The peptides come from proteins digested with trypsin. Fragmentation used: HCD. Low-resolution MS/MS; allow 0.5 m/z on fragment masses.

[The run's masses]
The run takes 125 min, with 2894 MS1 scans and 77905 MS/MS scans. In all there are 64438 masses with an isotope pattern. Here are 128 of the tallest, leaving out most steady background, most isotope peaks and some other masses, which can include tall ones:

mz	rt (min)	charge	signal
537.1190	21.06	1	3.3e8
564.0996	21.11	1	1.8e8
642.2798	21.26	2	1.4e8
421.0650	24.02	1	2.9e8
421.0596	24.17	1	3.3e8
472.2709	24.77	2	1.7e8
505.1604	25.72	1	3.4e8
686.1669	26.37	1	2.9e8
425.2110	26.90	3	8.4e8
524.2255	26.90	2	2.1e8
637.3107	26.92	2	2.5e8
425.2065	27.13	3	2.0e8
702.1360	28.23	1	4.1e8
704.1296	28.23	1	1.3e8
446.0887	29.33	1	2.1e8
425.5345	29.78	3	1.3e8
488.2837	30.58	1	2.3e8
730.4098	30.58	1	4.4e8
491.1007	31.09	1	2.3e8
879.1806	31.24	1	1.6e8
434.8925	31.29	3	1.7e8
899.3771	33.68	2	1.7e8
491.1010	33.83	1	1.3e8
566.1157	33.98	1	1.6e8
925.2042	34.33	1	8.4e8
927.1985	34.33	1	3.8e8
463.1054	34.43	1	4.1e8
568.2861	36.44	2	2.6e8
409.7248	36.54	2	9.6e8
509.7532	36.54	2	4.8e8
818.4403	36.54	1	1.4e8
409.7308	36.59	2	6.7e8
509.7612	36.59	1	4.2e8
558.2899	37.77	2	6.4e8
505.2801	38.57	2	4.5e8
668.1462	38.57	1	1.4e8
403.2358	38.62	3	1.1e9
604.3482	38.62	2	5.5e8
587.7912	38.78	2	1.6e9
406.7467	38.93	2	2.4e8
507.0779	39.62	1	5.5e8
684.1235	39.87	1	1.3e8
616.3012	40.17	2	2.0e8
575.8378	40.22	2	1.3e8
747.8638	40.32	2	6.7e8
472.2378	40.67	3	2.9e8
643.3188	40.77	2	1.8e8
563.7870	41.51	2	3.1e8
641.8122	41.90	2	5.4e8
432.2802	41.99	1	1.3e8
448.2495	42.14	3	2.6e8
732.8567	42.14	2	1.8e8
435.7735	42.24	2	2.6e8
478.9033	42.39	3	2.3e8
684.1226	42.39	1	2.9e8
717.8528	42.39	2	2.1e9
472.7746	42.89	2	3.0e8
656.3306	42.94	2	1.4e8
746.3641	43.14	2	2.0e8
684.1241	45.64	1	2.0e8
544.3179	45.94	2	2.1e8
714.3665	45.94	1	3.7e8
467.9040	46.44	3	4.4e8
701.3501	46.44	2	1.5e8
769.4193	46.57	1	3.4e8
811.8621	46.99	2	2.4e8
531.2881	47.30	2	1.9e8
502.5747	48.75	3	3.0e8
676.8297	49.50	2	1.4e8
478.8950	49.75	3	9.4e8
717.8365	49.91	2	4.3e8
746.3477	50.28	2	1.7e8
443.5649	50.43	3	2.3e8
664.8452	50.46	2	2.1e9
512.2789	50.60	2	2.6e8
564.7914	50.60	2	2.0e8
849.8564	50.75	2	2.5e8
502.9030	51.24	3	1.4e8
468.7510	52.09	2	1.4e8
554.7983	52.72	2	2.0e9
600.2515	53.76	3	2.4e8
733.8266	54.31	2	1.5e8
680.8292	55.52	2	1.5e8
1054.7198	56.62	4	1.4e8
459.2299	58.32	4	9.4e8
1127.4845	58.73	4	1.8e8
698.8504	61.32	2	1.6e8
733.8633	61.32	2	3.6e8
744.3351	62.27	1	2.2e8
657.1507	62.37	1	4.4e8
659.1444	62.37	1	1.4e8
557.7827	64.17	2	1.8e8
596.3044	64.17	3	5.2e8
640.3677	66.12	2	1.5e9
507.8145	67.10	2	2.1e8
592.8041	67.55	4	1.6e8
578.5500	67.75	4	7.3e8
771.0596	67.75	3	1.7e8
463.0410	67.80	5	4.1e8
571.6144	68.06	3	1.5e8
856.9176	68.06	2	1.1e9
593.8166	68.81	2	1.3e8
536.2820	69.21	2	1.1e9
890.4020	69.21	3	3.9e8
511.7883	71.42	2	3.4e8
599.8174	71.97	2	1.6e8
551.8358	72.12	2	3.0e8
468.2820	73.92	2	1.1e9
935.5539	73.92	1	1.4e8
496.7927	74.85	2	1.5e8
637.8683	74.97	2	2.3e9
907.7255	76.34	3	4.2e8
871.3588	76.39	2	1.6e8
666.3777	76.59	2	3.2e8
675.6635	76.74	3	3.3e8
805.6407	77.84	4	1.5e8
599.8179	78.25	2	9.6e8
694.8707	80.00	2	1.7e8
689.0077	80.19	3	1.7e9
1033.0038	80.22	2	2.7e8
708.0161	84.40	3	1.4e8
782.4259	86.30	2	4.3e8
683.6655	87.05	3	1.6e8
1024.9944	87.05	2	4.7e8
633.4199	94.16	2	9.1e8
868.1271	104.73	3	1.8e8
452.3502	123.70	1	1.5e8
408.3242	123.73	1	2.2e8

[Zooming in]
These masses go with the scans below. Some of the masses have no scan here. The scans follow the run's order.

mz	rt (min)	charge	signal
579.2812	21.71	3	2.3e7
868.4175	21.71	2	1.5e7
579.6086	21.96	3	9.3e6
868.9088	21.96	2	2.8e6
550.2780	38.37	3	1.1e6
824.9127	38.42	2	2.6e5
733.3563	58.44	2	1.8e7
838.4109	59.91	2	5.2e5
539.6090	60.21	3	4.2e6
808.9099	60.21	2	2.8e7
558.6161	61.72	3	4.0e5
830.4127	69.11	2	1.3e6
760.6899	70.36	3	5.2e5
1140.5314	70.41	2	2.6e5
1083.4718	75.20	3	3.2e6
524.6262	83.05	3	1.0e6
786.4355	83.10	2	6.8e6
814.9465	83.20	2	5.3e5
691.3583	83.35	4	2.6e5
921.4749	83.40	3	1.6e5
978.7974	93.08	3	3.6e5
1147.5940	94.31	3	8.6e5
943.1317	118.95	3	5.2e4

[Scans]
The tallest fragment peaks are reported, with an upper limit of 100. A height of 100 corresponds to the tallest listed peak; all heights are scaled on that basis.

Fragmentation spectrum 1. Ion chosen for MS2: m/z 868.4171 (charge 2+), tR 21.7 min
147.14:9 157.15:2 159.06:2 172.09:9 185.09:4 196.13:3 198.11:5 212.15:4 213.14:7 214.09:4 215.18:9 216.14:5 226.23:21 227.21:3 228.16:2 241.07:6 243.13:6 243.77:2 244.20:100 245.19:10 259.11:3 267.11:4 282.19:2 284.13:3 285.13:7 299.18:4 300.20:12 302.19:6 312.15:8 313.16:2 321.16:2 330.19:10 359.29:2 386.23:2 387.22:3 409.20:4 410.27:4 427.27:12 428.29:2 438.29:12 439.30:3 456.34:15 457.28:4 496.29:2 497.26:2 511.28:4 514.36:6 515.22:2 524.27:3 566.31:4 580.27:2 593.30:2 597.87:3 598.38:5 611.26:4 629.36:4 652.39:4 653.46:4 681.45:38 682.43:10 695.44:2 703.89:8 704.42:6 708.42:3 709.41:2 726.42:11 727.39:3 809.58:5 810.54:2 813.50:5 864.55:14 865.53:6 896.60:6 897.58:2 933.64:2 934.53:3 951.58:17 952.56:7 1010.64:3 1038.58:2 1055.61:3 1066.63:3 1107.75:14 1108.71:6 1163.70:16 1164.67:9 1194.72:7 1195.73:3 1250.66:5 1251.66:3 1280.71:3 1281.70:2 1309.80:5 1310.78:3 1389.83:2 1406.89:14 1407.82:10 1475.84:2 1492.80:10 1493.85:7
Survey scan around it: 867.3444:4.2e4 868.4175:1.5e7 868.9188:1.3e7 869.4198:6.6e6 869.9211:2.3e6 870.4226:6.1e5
Assigned peaks: 147.14 is y1+, 244.20 is y2+, 359.29 is y3+, 456.34 is y4+, 681.45 is y6+, 809.58 is y7+, 896.60 is y8+, 1010.64 is y9+, 1107.75 is y10+, 1194.72 is y11+, 597.87 is y11++, 1309.80 is y12+, 1406.89 is y13+, 703.89 is y13++, 172.09 is b3+, 243.13 is b4+, 330.19 is b5+, 427.27 is b6+, 629.36 is b8+, 726.42 is b9+, 1055.61 is b12+, 1280.71 is b14+, 1492.80 is b16+, 226.23 is y2-H2O+, 438.29 is y4-H2O+, 566.31 is y5-H2O+, 312.15 is b5-H2O+, 409.20 is b6-H2O+, 524.27 is b7-H2O+, 611.26 is b8-H2O+, 708.42 is b9-H2O+, 1038.58 is b12-NH3+, 215.18 is a4+, 302.19 is a5+, 514.36 is a7+, 428.29 is b6+ 13C, 457.28 is y4+ 13C, 682.43 is y6+ 13C, 727.39 is b9+ 13C, 810.54 is y7+ 13C, 897.58 is y8+ 13C, 1108.71 is y10+ 13C, 1195.73 is y11+ 13C, 1281.70 is b14+ 13C, 1310.78 is y12+ 13C, 1407.82 is y13+ 13C
Possible identities:
* GGGASPDSPNSKPQPDPK (confident)

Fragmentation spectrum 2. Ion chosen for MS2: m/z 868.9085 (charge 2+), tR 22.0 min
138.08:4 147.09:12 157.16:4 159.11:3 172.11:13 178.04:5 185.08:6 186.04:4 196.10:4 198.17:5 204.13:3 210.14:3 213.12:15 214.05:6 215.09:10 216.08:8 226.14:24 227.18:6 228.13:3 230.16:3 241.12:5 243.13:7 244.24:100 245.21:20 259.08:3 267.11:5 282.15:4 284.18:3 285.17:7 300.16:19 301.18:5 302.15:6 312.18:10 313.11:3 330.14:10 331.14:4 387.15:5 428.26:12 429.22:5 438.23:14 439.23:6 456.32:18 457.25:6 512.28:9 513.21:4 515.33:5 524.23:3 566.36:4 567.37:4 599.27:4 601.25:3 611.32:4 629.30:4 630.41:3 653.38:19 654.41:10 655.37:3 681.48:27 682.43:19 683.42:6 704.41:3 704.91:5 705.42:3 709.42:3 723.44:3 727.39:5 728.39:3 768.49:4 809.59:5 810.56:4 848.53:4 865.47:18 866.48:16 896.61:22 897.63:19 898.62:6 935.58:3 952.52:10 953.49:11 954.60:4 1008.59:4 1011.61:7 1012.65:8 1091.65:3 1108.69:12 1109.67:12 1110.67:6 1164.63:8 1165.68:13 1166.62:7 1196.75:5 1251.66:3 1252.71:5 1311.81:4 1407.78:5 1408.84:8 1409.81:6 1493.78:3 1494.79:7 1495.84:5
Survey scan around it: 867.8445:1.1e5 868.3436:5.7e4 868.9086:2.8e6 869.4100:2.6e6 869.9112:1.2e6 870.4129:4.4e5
Relative to scan 1, this peptide measures about 0.98 Da heavier. Shared peaks include scan 1's b5+, b8+, y1+, y2+, y4+, y6+, y7+ and y8+.
Assigned peaks: 147.09 is y1+, 244.24 is y2+, 456.32 is y4+, 681.48 is y6+, 809.59 is y7+, 896.61 is y8+, 1011.61 is y9+, 1108.69 is y10+, 1407.78 is y13+, 1494.79 is y14+, 172.11 is b3+, 243.13 is b4+, 330.14 is b5+, 629.30 is b8+, 1493.78 is b16+, 438.23 is y4-H2O+, 566.36 is y5-H2O+, 1091.65 is y10-NH3+, 312.18 is b5-H2O+, 524.23 is b7-H2O+, 611.32 is b8-H2O+, 215.09 is a4+, 302.15 is a5+, 601.25 is a8+, 226.14 is y2-H2O+ or b4-NH3+, 457.25 is y4+ 13C, 1495.84 is y14+ 13C
Possible identities:
* GGGASPDSPN[Deamidated]SKPQPDPK (probable)
* GGGASPDSPNSKPQ[Deamidated]PDPK (unlikely)
The doubt is over which residue is modified.

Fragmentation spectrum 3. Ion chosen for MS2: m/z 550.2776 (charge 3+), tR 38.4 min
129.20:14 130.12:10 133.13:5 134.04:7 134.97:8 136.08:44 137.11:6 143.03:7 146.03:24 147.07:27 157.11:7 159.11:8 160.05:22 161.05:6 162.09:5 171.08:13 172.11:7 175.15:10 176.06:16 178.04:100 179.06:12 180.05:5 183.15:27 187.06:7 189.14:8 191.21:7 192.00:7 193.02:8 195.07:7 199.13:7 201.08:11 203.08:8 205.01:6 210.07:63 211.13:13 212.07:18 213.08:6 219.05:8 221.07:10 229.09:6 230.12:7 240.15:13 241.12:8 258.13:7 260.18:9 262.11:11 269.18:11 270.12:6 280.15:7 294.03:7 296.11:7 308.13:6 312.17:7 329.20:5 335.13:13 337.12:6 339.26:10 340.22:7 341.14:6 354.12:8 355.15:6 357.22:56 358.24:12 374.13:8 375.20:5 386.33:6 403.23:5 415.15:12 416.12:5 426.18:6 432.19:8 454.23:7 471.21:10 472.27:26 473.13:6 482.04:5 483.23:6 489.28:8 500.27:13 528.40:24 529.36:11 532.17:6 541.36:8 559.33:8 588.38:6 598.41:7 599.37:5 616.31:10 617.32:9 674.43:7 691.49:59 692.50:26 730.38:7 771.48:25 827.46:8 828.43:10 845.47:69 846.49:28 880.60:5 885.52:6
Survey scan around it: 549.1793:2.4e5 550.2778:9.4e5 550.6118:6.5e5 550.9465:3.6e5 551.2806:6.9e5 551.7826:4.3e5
Assigned peaks: 147.07 is y1+, 260.18 is y2+, 528.40 is y5+, 691.49 is y6+, 258.13 is b2+, 472.27 is b4+, 559.33 is b5+, 616.31 is b6+, 730.38 is b7+, 845.47 is b8+, 240.15 is b2-H2O+, 329.20 is a3+, 339.26 is b3-H2O+ or y3-H2O+, 357.22 is y3+ or b3+, 136.08 is imm. Y, 473.13 is b4+ 13C, 529.36 is y5+ 13C, 692.50 is y6+ 13C, 846.49 is b8+ 13C
Possible identities:
* KEVDSGNDIYGNPIK (confident)

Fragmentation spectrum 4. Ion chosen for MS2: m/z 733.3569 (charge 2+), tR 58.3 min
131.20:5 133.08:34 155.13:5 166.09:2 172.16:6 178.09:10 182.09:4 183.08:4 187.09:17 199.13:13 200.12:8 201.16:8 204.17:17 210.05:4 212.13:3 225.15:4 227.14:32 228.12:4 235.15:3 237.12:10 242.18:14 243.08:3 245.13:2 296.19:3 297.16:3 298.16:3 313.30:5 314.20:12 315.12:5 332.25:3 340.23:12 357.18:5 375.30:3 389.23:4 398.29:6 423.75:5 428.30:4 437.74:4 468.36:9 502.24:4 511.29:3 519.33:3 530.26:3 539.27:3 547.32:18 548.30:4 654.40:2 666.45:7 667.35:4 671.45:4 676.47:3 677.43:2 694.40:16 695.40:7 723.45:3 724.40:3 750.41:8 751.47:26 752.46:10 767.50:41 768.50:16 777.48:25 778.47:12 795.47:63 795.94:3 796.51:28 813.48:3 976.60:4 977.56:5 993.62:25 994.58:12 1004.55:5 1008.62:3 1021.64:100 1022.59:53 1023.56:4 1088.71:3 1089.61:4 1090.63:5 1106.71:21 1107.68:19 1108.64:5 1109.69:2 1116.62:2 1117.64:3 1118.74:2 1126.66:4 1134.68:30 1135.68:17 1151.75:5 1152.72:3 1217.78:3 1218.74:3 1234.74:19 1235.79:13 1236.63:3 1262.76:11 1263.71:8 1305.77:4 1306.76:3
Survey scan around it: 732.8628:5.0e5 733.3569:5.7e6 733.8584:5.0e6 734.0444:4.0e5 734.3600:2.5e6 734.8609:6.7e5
Assigned peaks: 133.08 is y1+, 204.17 is y2+, 332.25 is y3+, 671.45 is y6+, 547.32 is b5+, 694.40 is b6+, 795.47 is b7+, 1021.64 is b9+, 1134.68 is b10+, 1262.76 is b11+, 187.09 is y2-NH3+, 314.20 is y3-H2O+, 428.30 is y4-NH3+, 654.40 is y6-NH3+, 530.26 is b5-NH3+, 676.47 is b6-H2O+, 777.48 is b7-H2O+, 1004.55 is b9-NH3+, 1116.62 is b10-H2O+, 1117.64 is b10-NH3+, 519.33 is a5+, 666.45 is a6+, 767.50 is a7+, 1305.77 is a12+, 548.30 is b5+ 13C, 695.40 is b6+ 13C, 778.47 is b7-H2O+ 13C, 1022.59 is b9+ 13C, 1135.68 is b10+ 13C, 1263.71 is b11+ 13C
Possible identities:
* RFGGEFTPELQAN (confident)

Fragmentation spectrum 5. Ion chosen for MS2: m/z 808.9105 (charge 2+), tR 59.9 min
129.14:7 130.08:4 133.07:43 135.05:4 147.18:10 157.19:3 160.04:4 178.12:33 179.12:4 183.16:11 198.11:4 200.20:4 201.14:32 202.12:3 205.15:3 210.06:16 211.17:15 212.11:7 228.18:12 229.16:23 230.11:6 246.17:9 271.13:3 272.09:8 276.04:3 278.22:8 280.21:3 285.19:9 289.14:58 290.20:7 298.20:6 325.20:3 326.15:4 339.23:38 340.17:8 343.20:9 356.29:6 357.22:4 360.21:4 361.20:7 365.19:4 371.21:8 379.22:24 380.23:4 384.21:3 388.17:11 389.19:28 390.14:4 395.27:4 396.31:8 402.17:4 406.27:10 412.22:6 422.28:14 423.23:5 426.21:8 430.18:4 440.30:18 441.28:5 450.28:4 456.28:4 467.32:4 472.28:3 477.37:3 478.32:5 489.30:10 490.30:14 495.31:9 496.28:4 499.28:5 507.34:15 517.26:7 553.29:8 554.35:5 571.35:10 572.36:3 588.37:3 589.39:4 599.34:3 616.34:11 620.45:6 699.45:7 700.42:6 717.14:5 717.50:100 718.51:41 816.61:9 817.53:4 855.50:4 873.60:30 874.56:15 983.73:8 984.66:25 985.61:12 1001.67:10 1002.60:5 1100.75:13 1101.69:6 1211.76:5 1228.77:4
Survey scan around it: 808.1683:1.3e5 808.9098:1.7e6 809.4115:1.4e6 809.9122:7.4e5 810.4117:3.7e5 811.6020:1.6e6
Assigned peaks: 147.18 is y1+, 278.22 is y2+, 379.22 is y3+, 507.34 is y4+, 620.45 is y5+, 717.50 is y6+, 816.61 is y7+, 873.60 is y8+, 1001.67 is y9+, 1100.75 is y10+, 1228.77 is y11+, 229.16 is b2+, 389.19 is b3+, 517.26 is b4+, 616.34 is b5+, 129.14 is y1-H2O+, 490.30 is y4-NH3+, 699.45 is y6-H2O+, 855.50 is y8-H2O+, 984.66 is y9-NH3+, 1211.76 is y11-NH3+, 371.21 is b3-H2O+, 499.28 is b4-H2O+, 599.34 is b5-NH3+, 201.14 is a2+, 588.37 is a5+, 489.30 is a4+ or y4-H2O+, 380.23 is y3+ 13C, 390.14 is b3+ 13C, 718.51 is y6+ 13C, 817.53 is y7+ 13C, 874.56 is y8+ 13C, 985.61 is y9-NH3+ 13C, 1002.60 is y9+ 13C, 1101.69 is y10+ 13C
Possible identities:
* DLC[Carbamidomethyl]QVQGVPLQTMK (confident)

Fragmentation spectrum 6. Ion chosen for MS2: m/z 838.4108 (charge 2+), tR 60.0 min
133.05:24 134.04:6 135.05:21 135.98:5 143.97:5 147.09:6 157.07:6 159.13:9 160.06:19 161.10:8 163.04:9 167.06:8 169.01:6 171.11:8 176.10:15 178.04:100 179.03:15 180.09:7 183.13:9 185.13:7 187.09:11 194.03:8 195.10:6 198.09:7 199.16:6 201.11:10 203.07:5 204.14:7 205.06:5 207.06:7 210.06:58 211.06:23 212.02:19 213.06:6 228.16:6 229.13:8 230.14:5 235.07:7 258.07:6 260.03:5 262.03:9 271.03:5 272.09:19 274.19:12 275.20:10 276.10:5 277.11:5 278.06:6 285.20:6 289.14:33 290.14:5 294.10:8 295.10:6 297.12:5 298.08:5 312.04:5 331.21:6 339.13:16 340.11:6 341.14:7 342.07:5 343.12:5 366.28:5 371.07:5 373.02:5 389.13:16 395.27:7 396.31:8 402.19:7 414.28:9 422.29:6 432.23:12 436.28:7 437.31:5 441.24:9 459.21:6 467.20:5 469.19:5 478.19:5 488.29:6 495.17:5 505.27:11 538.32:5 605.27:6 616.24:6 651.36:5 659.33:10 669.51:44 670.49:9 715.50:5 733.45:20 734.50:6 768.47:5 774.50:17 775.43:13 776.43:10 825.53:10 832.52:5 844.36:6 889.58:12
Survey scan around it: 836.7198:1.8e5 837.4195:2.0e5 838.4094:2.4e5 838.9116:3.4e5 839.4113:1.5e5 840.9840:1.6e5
Assigned peaks: 147.09 is y1+, 294.10 is y2+, 395.27 is y3+, 733.45 is y6+, 832.52 is y7+, 889.58 is y8+, 159.13 is b1+, 272.09 is b2+, 432.23 is b3+, 659.33 is b5+, 844.36 is b7+, 505.27 is y4-H2O+, 414.28 is b3-H2O+, 734.50 is y6+ 13C
Possible identities:
* [Carbamyl]-DLC[Carbamidomethyl]QVQGVPLQTM[Oxidation]K (unlikely)

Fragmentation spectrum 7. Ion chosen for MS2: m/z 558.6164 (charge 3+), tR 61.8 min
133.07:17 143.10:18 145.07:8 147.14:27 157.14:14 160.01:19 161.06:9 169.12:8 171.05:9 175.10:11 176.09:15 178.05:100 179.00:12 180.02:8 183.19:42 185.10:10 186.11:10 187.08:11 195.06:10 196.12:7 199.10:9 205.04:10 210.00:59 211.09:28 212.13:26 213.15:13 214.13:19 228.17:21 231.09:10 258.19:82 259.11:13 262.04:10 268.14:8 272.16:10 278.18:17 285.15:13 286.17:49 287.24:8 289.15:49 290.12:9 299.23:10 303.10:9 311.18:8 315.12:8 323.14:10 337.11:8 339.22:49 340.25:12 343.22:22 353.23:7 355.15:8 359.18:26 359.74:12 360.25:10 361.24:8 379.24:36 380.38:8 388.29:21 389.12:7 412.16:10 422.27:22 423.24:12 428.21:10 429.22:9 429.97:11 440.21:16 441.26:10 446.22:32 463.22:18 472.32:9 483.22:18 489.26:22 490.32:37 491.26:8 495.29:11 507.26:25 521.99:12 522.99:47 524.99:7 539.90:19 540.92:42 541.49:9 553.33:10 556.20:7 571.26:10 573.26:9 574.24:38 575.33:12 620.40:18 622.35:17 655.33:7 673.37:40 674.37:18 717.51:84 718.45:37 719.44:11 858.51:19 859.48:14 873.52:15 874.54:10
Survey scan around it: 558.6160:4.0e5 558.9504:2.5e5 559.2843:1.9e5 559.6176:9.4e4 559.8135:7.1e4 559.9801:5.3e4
Against scan 5, this peptide measures about 57.02 Da heavier. Recurring here: scan 5's y1+, y2+, y3+, y4+, y5+, y6+ and y8+. Moved by the same mass: scan 5's b2+ to 286.17, b3+ to 446.22, b4+ to 574.24, b5+ to 673.37.
Assigned peaks: 147.14 is y1+, 278.18 is y2+, 379.24 is y3+, 507.26 is y4+, 620.40 is y5+, 717.51 is y6+, 873.52 is y8+, 286.17 is b2+, 446.22 is b3+, 574.24 is b4+, 673.37 is b5+, 429.97 is b7++, 489.26 is y4-H2O+, 268.14 is b2-H2O+, 556.20 is b4-H2O+, 655.33 is b5-H2O+, 145.07 is a1+, 258.19 is a2+, 380.38 is y3+ 13C, 575.33 is b4+ 13C, 674.37 is b5+ 13C, 718.45 is y6+ 13C, 874.54 is y8+ 13C
Possible identities:
* [Carbamidomethyl]-DLC[Carbamidomethyl]QVQGVPLQTMK (possible)
* D[Carbamidomethyl]LC[Carbamidomethyl]QVQGVPLQTMK (unlikely)
The doubt is over which residue is modified.

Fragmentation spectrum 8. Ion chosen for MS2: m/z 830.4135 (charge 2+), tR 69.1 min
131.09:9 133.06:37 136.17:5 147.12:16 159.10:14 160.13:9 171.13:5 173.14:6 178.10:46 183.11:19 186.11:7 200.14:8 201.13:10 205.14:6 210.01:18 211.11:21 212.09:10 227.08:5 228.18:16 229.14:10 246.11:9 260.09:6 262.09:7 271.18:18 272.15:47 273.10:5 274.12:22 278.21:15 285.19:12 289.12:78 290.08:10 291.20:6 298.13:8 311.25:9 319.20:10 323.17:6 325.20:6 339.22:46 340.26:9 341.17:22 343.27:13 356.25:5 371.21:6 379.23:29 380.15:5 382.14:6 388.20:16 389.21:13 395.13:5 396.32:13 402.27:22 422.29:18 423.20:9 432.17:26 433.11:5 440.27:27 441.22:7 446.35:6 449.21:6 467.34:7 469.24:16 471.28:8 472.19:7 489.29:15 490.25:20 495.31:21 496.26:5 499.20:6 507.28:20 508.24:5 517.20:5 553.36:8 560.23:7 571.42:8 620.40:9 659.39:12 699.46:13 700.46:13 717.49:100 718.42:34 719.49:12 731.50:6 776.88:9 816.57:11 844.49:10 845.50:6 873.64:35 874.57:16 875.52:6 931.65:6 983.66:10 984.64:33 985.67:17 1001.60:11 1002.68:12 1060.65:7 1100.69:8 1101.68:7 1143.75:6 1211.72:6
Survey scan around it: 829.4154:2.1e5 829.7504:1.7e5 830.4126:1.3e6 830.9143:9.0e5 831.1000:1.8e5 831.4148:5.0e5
Relative to scan 5, this peptide measures about 43.01 Da heavier. Shared peaks include scan 5's y3+, y4+, y5+, y6+, y7+, y8+, y9+ and y10+. Shifted by that mass: that scan's b2+ to 272.15, b3+ to 432.17, b4+ to 560.23, b5+ to 659.39.
Assigned peaks: 147.12 is y1+, 278.21 is y2+, 379.23 is y3+, 507.28 is y4+, 620.40 is y5+, 717.49 is y6+, 816.57 is y7+, 873.64 is y8+, 1001.60 is y9+, 1100.69 is y10+, 159.10 is b1+, 272.15 is b2+, 432.17 is b3+, 560.23 is b4+, 659.39 is b5+, 844.49 is b7+, 260.09 is y2-H2O+, 489.29 is y4-H2O+, 490.25 is y4-NH3+, 1211.72 is y11-NH3+, 131.09 is a1+, 380.15 is y3+ 13C, 433.11 is b3+ 13C, 508.24 is y4+ 13C, 718.42 is y6+ 13C, 845.50 is b7+ 13C, 874.57 is y8+ 13C, 1101.68 is y10+ 13C
Possible identities:
* [Carbamyl]-DLC[Carbamidomethyl]QVQGVPLQTMK (probable)

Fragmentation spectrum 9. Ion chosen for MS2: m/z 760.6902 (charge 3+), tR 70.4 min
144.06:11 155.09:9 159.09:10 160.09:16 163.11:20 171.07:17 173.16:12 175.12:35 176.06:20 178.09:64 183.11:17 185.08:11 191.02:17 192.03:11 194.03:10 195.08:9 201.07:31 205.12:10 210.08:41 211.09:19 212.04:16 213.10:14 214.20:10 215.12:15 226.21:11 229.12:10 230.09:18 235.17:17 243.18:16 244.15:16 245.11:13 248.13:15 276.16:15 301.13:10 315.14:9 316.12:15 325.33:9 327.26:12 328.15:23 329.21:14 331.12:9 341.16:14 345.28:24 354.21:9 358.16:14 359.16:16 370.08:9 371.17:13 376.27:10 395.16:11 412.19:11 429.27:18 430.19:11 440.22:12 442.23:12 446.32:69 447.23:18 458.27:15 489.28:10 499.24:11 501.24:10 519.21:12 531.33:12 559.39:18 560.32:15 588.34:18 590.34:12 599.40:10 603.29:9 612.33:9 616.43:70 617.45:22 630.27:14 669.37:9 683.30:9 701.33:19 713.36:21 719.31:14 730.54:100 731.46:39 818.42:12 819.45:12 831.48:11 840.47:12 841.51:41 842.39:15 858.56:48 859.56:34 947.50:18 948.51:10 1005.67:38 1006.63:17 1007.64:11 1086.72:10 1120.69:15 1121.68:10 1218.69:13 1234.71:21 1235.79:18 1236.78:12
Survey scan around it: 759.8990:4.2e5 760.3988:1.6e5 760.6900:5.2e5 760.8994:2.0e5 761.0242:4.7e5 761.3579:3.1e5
Assigned peaks: 175.12 is y1+, 345.28 is y3+, 446.32 is y4+, 559.39 is y5+, 616.43 is y6+, 730.54 is y7+, 858.56 is y8+, 1005.67 is y9+, 1120.69 is y10+, 1234.71 is y11+, 276.16 is b3+, 519.21 is b6+, 719.31 is b8+, 818.42 is b9+, 947.50 is b10+, 327.26 is y3-H2O+, 429.27 is y4-NH3+, 599.40 is y6-NH3+, 841.51 is y8-NH3+, 171.07 is b2-H2O+, 315.14 is b4-H2O+, 501.24 is b6-H2O+, 630.27 is b7-H2O+, 701.33 is b8-H2O+, 248.13 is a3+, 447.23 is y4+ 13C, 617.45 is y6+ 13C, 731.46 is y7+ 13C, 842.39 is y8-NH3+ 13C, 859.56 is y8+ 13C, 948.51 is b10+ 13C, 1006.63 is y9+ 13C, 1121.68 is y10+ 13C, 1235.79 is y11+ 13C
Possible identities:
* MGSGADEAVEVNDFQNGITGIR (confident)

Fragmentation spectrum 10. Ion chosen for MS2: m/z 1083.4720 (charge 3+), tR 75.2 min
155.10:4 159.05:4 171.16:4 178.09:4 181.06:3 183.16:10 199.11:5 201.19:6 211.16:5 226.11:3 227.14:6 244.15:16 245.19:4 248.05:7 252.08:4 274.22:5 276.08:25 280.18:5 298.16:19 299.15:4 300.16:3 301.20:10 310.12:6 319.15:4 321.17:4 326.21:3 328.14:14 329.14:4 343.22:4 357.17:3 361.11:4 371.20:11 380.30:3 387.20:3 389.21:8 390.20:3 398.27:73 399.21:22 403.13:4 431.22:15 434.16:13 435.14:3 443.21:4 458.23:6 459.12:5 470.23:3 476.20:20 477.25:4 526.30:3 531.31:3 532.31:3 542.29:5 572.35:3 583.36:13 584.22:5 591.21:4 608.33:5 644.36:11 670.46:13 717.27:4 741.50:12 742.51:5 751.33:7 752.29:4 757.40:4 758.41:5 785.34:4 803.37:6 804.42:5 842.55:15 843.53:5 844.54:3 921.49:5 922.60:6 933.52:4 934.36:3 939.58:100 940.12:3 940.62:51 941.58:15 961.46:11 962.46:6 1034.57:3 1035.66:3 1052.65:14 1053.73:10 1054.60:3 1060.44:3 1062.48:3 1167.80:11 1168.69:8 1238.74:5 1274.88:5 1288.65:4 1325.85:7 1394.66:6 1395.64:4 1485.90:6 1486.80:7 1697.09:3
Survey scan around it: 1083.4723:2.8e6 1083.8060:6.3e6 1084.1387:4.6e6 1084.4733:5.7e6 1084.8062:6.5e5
Assigned peaks: 244.15 is y2+, 301.20 is y3+, 398.27 is y4+, 526.30 is y5+, 583.36 is y6+, 670.46 is y7+, 741.50 is y8+, 842.55 is y9+, 939.58 is y10+, 1052.65 is y11+, 1167.80 is y12+, 1238.74 is y13+, 1325.85 is y14+, 1485.90 is y15+, 276.08 is b2+, 389.21 is b3+, 476.20 is b4+, 803.37 is b7+, 380.30 is y4-H2O+, 921.49 is y10-H2O+, 1034.57 is y11-H2O+, 371.20 is b3-H2O+, 458.23 is b4-H2O+, 785.34 is b7-H2O+, 248.05 is a2+, 361.11 is a3+, 390.20 is b3+ 13C, 399.21 is y4+ 13C, 477.25 is b4+ 13C, 584.22 is y6+ 13C, 742.51 is y8+ 13C, 843.53 is y9+ 13C, 1053.73 is y11+ 13C, 1168.69 is y12+ 13C
Possible identities:
* DC[Carbamidomethyl]LSPETPFGEC[Carbamidomethyl]C[Carbamidomethyl]PIC[Carbamidomethyl]SADLPTASGQPGPK (confident)

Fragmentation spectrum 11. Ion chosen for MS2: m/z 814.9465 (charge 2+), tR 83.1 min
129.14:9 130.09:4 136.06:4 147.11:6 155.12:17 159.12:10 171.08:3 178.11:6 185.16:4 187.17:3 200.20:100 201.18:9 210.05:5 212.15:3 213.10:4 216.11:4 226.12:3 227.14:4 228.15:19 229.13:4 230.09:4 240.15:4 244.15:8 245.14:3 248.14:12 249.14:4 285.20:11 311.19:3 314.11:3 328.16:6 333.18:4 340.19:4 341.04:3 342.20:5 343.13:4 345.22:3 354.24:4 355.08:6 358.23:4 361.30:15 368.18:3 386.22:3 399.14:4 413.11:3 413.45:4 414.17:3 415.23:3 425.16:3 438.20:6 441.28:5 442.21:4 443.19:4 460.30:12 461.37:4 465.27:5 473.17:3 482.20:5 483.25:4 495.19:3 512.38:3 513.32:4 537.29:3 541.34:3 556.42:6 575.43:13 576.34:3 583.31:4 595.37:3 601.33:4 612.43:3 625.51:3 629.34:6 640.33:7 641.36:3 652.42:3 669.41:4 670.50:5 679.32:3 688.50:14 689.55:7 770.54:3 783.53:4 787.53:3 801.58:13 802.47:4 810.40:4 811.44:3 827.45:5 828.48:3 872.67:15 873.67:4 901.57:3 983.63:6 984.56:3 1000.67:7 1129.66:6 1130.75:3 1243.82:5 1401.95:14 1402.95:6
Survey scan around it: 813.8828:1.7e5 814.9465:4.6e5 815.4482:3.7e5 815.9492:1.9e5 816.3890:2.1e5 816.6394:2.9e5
Assigned peaks: 147.11 is y1+, 248.14 is y2+, 361.30 is y3+, 460.30 is y4+, 575.43 is y5+, 688.50 is y6+, 801.58 is y7+, 872.67 is y8+, 1000.67 is y9+, 1129.66 is y10+, 1243.82 is y11+, 1401.95 is y13+, 228.15 is b2+, 285.20 is b3+, 386.22 is b4+, 629.34 is b6+, 828.48 is b8+, 129.14 is y1-H2O+, 670.50 is y6-H2O+, 783.53 is y7-H2O+, 983.63 is y9-NH3+, 368.18 is b4-H2O+, 482.20 is b5-H2O+, 810.40 is b8-H2O+, 200.20 is a2+, 358.23 is a4+, 601.33 is a6+, 461.37 is y4+ 13C, 576.34 is y5+ 13C, 689.55 is y6+ 13C, 802.47 is y7+ 13C, 873.67 is y8+ 13C, 984.56 is y9-NH3+ 13C, 1130.75 is y10+ 13C, 1402.95 is y13+ 13C
Possible identities:
* [Carbamidomethyl]-GIGTNEQAIIDVLTK (possible)

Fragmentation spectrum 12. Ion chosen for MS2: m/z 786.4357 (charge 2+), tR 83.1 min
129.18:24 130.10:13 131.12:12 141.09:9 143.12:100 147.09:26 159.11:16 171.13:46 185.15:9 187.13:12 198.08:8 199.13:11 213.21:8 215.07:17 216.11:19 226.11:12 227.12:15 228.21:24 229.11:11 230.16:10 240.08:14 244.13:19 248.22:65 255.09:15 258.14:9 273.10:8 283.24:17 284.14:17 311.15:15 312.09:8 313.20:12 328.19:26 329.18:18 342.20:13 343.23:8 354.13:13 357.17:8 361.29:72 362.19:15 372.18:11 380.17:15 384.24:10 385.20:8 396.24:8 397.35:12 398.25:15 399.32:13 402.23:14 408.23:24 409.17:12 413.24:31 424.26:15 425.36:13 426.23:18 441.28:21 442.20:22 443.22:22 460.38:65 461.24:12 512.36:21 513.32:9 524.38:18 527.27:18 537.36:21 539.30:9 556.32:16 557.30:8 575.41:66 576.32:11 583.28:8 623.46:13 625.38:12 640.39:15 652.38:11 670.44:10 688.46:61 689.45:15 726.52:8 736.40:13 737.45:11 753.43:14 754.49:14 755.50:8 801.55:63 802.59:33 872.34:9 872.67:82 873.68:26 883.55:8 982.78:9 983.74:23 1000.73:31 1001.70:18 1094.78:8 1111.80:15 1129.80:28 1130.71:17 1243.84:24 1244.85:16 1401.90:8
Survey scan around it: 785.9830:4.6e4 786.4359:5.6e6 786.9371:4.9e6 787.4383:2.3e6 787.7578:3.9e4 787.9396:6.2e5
Assigned peaks: 147.09 is y1+, 248.22 is y2+, 361.29 is y3+, 460.38 is y4+, 575.41 is y5+, 688.46 is y6+, 801.55 is y7+, 872.67 is y8+, 1000.73 is y9+, 1129.80 is y10+, 1243.84 is y11+, 1401.90 is y13+, 171.13 is b2+, 228.21 is b3+, 443.22 is b5+, 129.18 is y1-H2O+, 670.44 is y6-H2O+, 311.15 is b4-H2O+, 426.23 is b5-NH3+, 753.43 is b8-H2O+, 754.49 is b8-NH3+, 1094.78 is b11-H2O+, 143.12 is a2+, 362.19 is y3+ 13C, 461.24 is y4+ 13C, 576.32 is y5+ 13C, 689.45 is y6+ 13C, 755.50 is b8-NH3+ 13C, 802.59 is y7+ 13C, 873.68 is y8+ 13C, 1001.70 is y9+ 13C, 1130.71 is y10+ 13C, 1244.85 is y11+ 13C
Possible identities:
* GIGTNEQAIIDVLTK (confident)

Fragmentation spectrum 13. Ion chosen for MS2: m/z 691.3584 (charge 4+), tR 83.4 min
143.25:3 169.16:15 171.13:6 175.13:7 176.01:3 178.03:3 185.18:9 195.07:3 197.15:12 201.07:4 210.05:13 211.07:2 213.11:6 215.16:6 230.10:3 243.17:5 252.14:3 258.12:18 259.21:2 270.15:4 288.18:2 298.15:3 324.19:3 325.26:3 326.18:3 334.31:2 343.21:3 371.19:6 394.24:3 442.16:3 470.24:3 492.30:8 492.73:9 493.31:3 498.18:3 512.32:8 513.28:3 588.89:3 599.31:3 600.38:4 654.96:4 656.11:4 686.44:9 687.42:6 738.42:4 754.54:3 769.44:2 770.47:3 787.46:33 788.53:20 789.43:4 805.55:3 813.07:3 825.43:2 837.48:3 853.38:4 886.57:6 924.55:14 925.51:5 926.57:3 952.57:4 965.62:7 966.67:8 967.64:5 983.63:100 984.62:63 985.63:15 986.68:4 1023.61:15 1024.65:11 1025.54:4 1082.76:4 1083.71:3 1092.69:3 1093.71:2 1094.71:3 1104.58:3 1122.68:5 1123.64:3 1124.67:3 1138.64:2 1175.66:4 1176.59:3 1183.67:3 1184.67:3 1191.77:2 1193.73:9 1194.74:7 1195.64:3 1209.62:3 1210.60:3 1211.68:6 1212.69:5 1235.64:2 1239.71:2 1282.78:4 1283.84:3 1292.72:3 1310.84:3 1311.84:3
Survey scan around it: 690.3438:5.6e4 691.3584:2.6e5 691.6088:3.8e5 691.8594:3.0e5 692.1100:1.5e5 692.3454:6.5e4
Assigned peaks: 175.13 is y1+, 288.18 is y2+, 512.32 is y4+, 599.31 is y5+, 686.44 is y6+, 787.46 is y7+, 983.63 is y9+, 492.73 is y9++, 1183.67 is y11+, 258.12 is b3+, 371.19 is b4+, 470.24 is b5+, 1175.66 is b11+, 769.44 is y7-H2O+, 230.10 is a3+, 513.28 is y4+ 13C, 788.53 is y7+ 13C, 984.62 is y9+ 13C, 1176.59 is b11+ 13C
Possible identities:
* GAEIVADTFRDFAVSTVPVTSSSHLR (confident)

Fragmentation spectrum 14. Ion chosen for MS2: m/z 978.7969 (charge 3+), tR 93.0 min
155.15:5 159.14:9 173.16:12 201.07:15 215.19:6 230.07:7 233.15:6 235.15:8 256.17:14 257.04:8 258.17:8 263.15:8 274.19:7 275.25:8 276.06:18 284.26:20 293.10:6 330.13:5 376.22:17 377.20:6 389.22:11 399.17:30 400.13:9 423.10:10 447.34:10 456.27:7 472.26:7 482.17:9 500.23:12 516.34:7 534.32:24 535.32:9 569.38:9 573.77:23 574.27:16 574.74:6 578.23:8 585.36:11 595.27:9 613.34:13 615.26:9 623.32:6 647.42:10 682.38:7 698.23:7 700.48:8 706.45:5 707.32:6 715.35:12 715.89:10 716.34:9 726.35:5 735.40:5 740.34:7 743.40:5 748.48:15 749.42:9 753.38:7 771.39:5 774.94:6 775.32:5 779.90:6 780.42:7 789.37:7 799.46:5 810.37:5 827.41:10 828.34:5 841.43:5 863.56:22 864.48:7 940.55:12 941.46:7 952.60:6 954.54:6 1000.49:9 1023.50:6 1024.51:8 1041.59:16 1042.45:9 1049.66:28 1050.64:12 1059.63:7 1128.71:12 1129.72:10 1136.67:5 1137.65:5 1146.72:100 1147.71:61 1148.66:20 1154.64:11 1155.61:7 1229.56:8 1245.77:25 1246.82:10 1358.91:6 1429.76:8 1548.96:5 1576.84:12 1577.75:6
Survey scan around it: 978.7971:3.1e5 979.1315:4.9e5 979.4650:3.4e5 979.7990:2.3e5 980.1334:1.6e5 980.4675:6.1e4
Assigned peaks: 275.25 is y2+, 376.22 is y3+, 447.34 is y4+, 534.32 is y5+, 647.42 is y6+, 748.48 is y7+, 863.56 is y8+, 1049.66 is y9+, 1146.72 is y10+, 1245.77 is y11+, 201.07 is b2+, 827.41 is b8+, 940.55 is b9+, 1041.59 is b10+, 1154.64 is b11+, 1429.76 is b13+, 715.35 is b13++, 1576.84 is b14+, 516.34 is y5-H2O+, 1128.71 is y10-H2O+, 810.37 is b8-NH3+, 1023.50 is b10-H2O+, 1024.51 is b10-NH3+, 1136.67 is b11-H2O+, 706.45 is b13-H2O++, 779.90 is b14-H2O++, 173.16 is a2+, 799.46 is a8+, 159.14 is imm. W, 377.20 is y3+ 13C, 535.32 is y5+ 13C, 749.42 is y7+ 13C, 828.34 is b8+ 13C, 864.48 is y8+ 13C, 941.46 is b9+ 13C, 1042.45 is b10+ 13C, 1050.64 is y9+ 13C, 1129.72 is y10-H2O+ 13C, 1147.71 is y10+ 13C, 1155.61 is b11+ 13C, 1246.82 is y11+ 13C, 1577.75 is b14+ 13C
Possible identities:
* AEGNGNM[Oxidation]HITLC[Carbamidomethyl]DFIVPWDTLSATQK (confident)

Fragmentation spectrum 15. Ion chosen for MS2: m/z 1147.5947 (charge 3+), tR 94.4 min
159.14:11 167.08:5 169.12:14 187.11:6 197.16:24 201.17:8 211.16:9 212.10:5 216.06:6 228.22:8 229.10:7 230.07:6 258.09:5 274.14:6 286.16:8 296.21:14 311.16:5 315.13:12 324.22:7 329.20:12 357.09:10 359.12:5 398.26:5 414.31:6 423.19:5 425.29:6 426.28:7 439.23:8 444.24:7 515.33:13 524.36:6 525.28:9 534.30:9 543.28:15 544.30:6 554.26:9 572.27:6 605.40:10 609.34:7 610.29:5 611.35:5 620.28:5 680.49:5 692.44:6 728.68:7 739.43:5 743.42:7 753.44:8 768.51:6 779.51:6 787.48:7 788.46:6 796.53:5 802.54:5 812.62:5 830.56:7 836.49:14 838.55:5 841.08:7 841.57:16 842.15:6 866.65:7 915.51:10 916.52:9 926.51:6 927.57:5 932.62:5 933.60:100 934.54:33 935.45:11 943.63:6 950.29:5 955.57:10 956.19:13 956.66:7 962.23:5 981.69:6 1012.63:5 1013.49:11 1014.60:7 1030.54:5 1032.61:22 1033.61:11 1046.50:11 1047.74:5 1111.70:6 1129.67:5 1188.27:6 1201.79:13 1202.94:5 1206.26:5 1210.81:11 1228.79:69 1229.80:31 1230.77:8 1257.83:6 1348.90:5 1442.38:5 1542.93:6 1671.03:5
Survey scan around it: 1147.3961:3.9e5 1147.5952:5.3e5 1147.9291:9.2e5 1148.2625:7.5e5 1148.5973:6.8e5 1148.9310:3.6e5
Assigned peaks: 534.30 is y5+, 605.40 is y6+, 692.44 is y7+, 779.51 is y8+, 836.49 is y9+, 933.60 is y10+, 1032.61 is y11+, 1228.79 is y13+, 286.16 is b3+, 357.09 is b4+, 543.28 is b5+, 753.44 is b7+, 866.65 is b8+, 981.69 is b9+, 950.29 is b17++, 915.51 is y10-H2O+, 1210.81 is y13-H2O+, 211.16 is b2-H2O+, 525.28 is b5-H2O+, 201.17 is a2+, 329.20 is a4+, 515.33 is a5+, 159.14 is imm. W, 544.30 is b5+ 13C, 934.54 is y10+ 13C, 1033.61 is y11+ 13C, 1229.80 is y13+ 13C
Possible identities:
* VEGAWPLIDNNYLSVQVTNVPVVPGSSATATNK (confident)

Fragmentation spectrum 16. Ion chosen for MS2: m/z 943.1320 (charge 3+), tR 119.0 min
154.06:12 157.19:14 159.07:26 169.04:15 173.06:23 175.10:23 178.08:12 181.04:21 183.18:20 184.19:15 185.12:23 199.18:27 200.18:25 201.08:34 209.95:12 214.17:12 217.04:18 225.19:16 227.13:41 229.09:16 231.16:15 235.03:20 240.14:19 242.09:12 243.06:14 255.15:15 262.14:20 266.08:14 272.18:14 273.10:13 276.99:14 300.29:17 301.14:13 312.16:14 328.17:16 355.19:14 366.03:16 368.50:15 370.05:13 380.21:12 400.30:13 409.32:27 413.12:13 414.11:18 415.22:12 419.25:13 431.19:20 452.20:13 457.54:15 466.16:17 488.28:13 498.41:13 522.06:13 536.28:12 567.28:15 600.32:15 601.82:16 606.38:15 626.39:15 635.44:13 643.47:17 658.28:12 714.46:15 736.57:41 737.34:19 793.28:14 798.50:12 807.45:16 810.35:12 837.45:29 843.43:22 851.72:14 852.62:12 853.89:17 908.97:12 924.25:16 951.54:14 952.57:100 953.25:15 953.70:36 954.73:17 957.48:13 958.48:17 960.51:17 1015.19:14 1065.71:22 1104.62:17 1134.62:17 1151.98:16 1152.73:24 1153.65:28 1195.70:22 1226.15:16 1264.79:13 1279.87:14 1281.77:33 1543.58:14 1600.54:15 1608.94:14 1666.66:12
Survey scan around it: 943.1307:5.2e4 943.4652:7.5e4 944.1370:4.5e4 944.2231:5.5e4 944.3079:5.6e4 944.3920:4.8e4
Assigned peaks: 175.10 is y1+, 262.14 is y2+, 409.32 is y3+, 635.44 is y5+, 736.57 is y6+, 952.57 is y8+, 1065.71 is y9+, 1152.73 is y10+, 1281.77 is y11+, 843.43 is b7+, 957.48 is b8+, 1153.65 is b20++, 157.19 is y1-H2O+, 183.18 is b2-NH3+, 159.07 is imm. W
Possible identities:
* AQWDENVNSFEIIESLTDTLLFSR (confident)

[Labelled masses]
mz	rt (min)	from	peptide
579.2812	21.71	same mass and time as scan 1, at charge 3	GGGASPDSPNSKPQPDPK
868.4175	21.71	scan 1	GGGASPDSPNSKPQPDPK
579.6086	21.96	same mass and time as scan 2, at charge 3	GGGASPDSPN[Deamidated]SKPQPDPK (site uncertain)
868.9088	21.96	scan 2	GGGASPDSPN[Deamidated]SKPQPDPK (site uncertain)
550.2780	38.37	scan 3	KEVDSGNDIYGNPIK
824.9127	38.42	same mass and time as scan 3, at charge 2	KEVDSGNDIYGNPIK
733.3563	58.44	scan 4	RFGGEFTPELQAN
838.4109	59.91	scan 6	[Carbamyl]-DLC[Carbamidomethyl]QVQGVPLQTM[Oxidation]K (only a guess)
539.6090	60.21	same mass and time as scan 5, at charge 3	DLC[Carbamidomethyl]QVQGVPLQTMK
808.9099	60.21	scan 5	DLC[Carbamidomethyl]QVQGVPLQTMK
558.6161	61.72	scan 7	[Carbamidomethyl]-DLC[Carbamidomethyl]QVQGVPLQTMK (uncertain)
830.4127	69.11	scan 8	[Carbamyl]-DLC[Carbamidomethyl]QVQGVPLQTMK
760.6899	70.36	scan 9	MGSGADEAVEVNDFQNGITGIR
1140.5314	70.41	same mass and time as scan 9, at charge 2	MGSGADEAVEVNDFQNGITGIR
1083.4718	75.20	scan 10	DC[Carbamidomethyl]LSPETPFGEC[Carbamidomethyl]C[Carbamidomethyl]PIC[Carbamidomethyl]SADLPTASGQPGPK
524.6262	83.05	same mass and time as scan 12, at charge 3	GIGTNEQAIIDVLTK
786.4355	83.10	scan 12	GIGTNEQAIIDVLTK
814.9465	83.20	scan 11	[Carbamidomethyl]-GIGTNEQAIIDVLTK (uncertain)
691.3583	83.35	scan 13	GAEIVADTFRDFAVSTVPVTSSSHLR
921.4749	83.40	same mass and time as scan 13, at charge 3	GAEIVADTFRDFAVSTVPVTSSSHLR
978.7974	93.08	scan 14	AEGNGNM[Oxidation]HITLC[Carbamidomethyl]DFIVPWDTLSATQK
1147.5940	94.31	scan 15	VEGAWPLIDNNYLSVQVTNVPVVPGSSATATNK
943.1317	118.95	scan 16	AQWDENVNSFEIIESLTDTLLFSR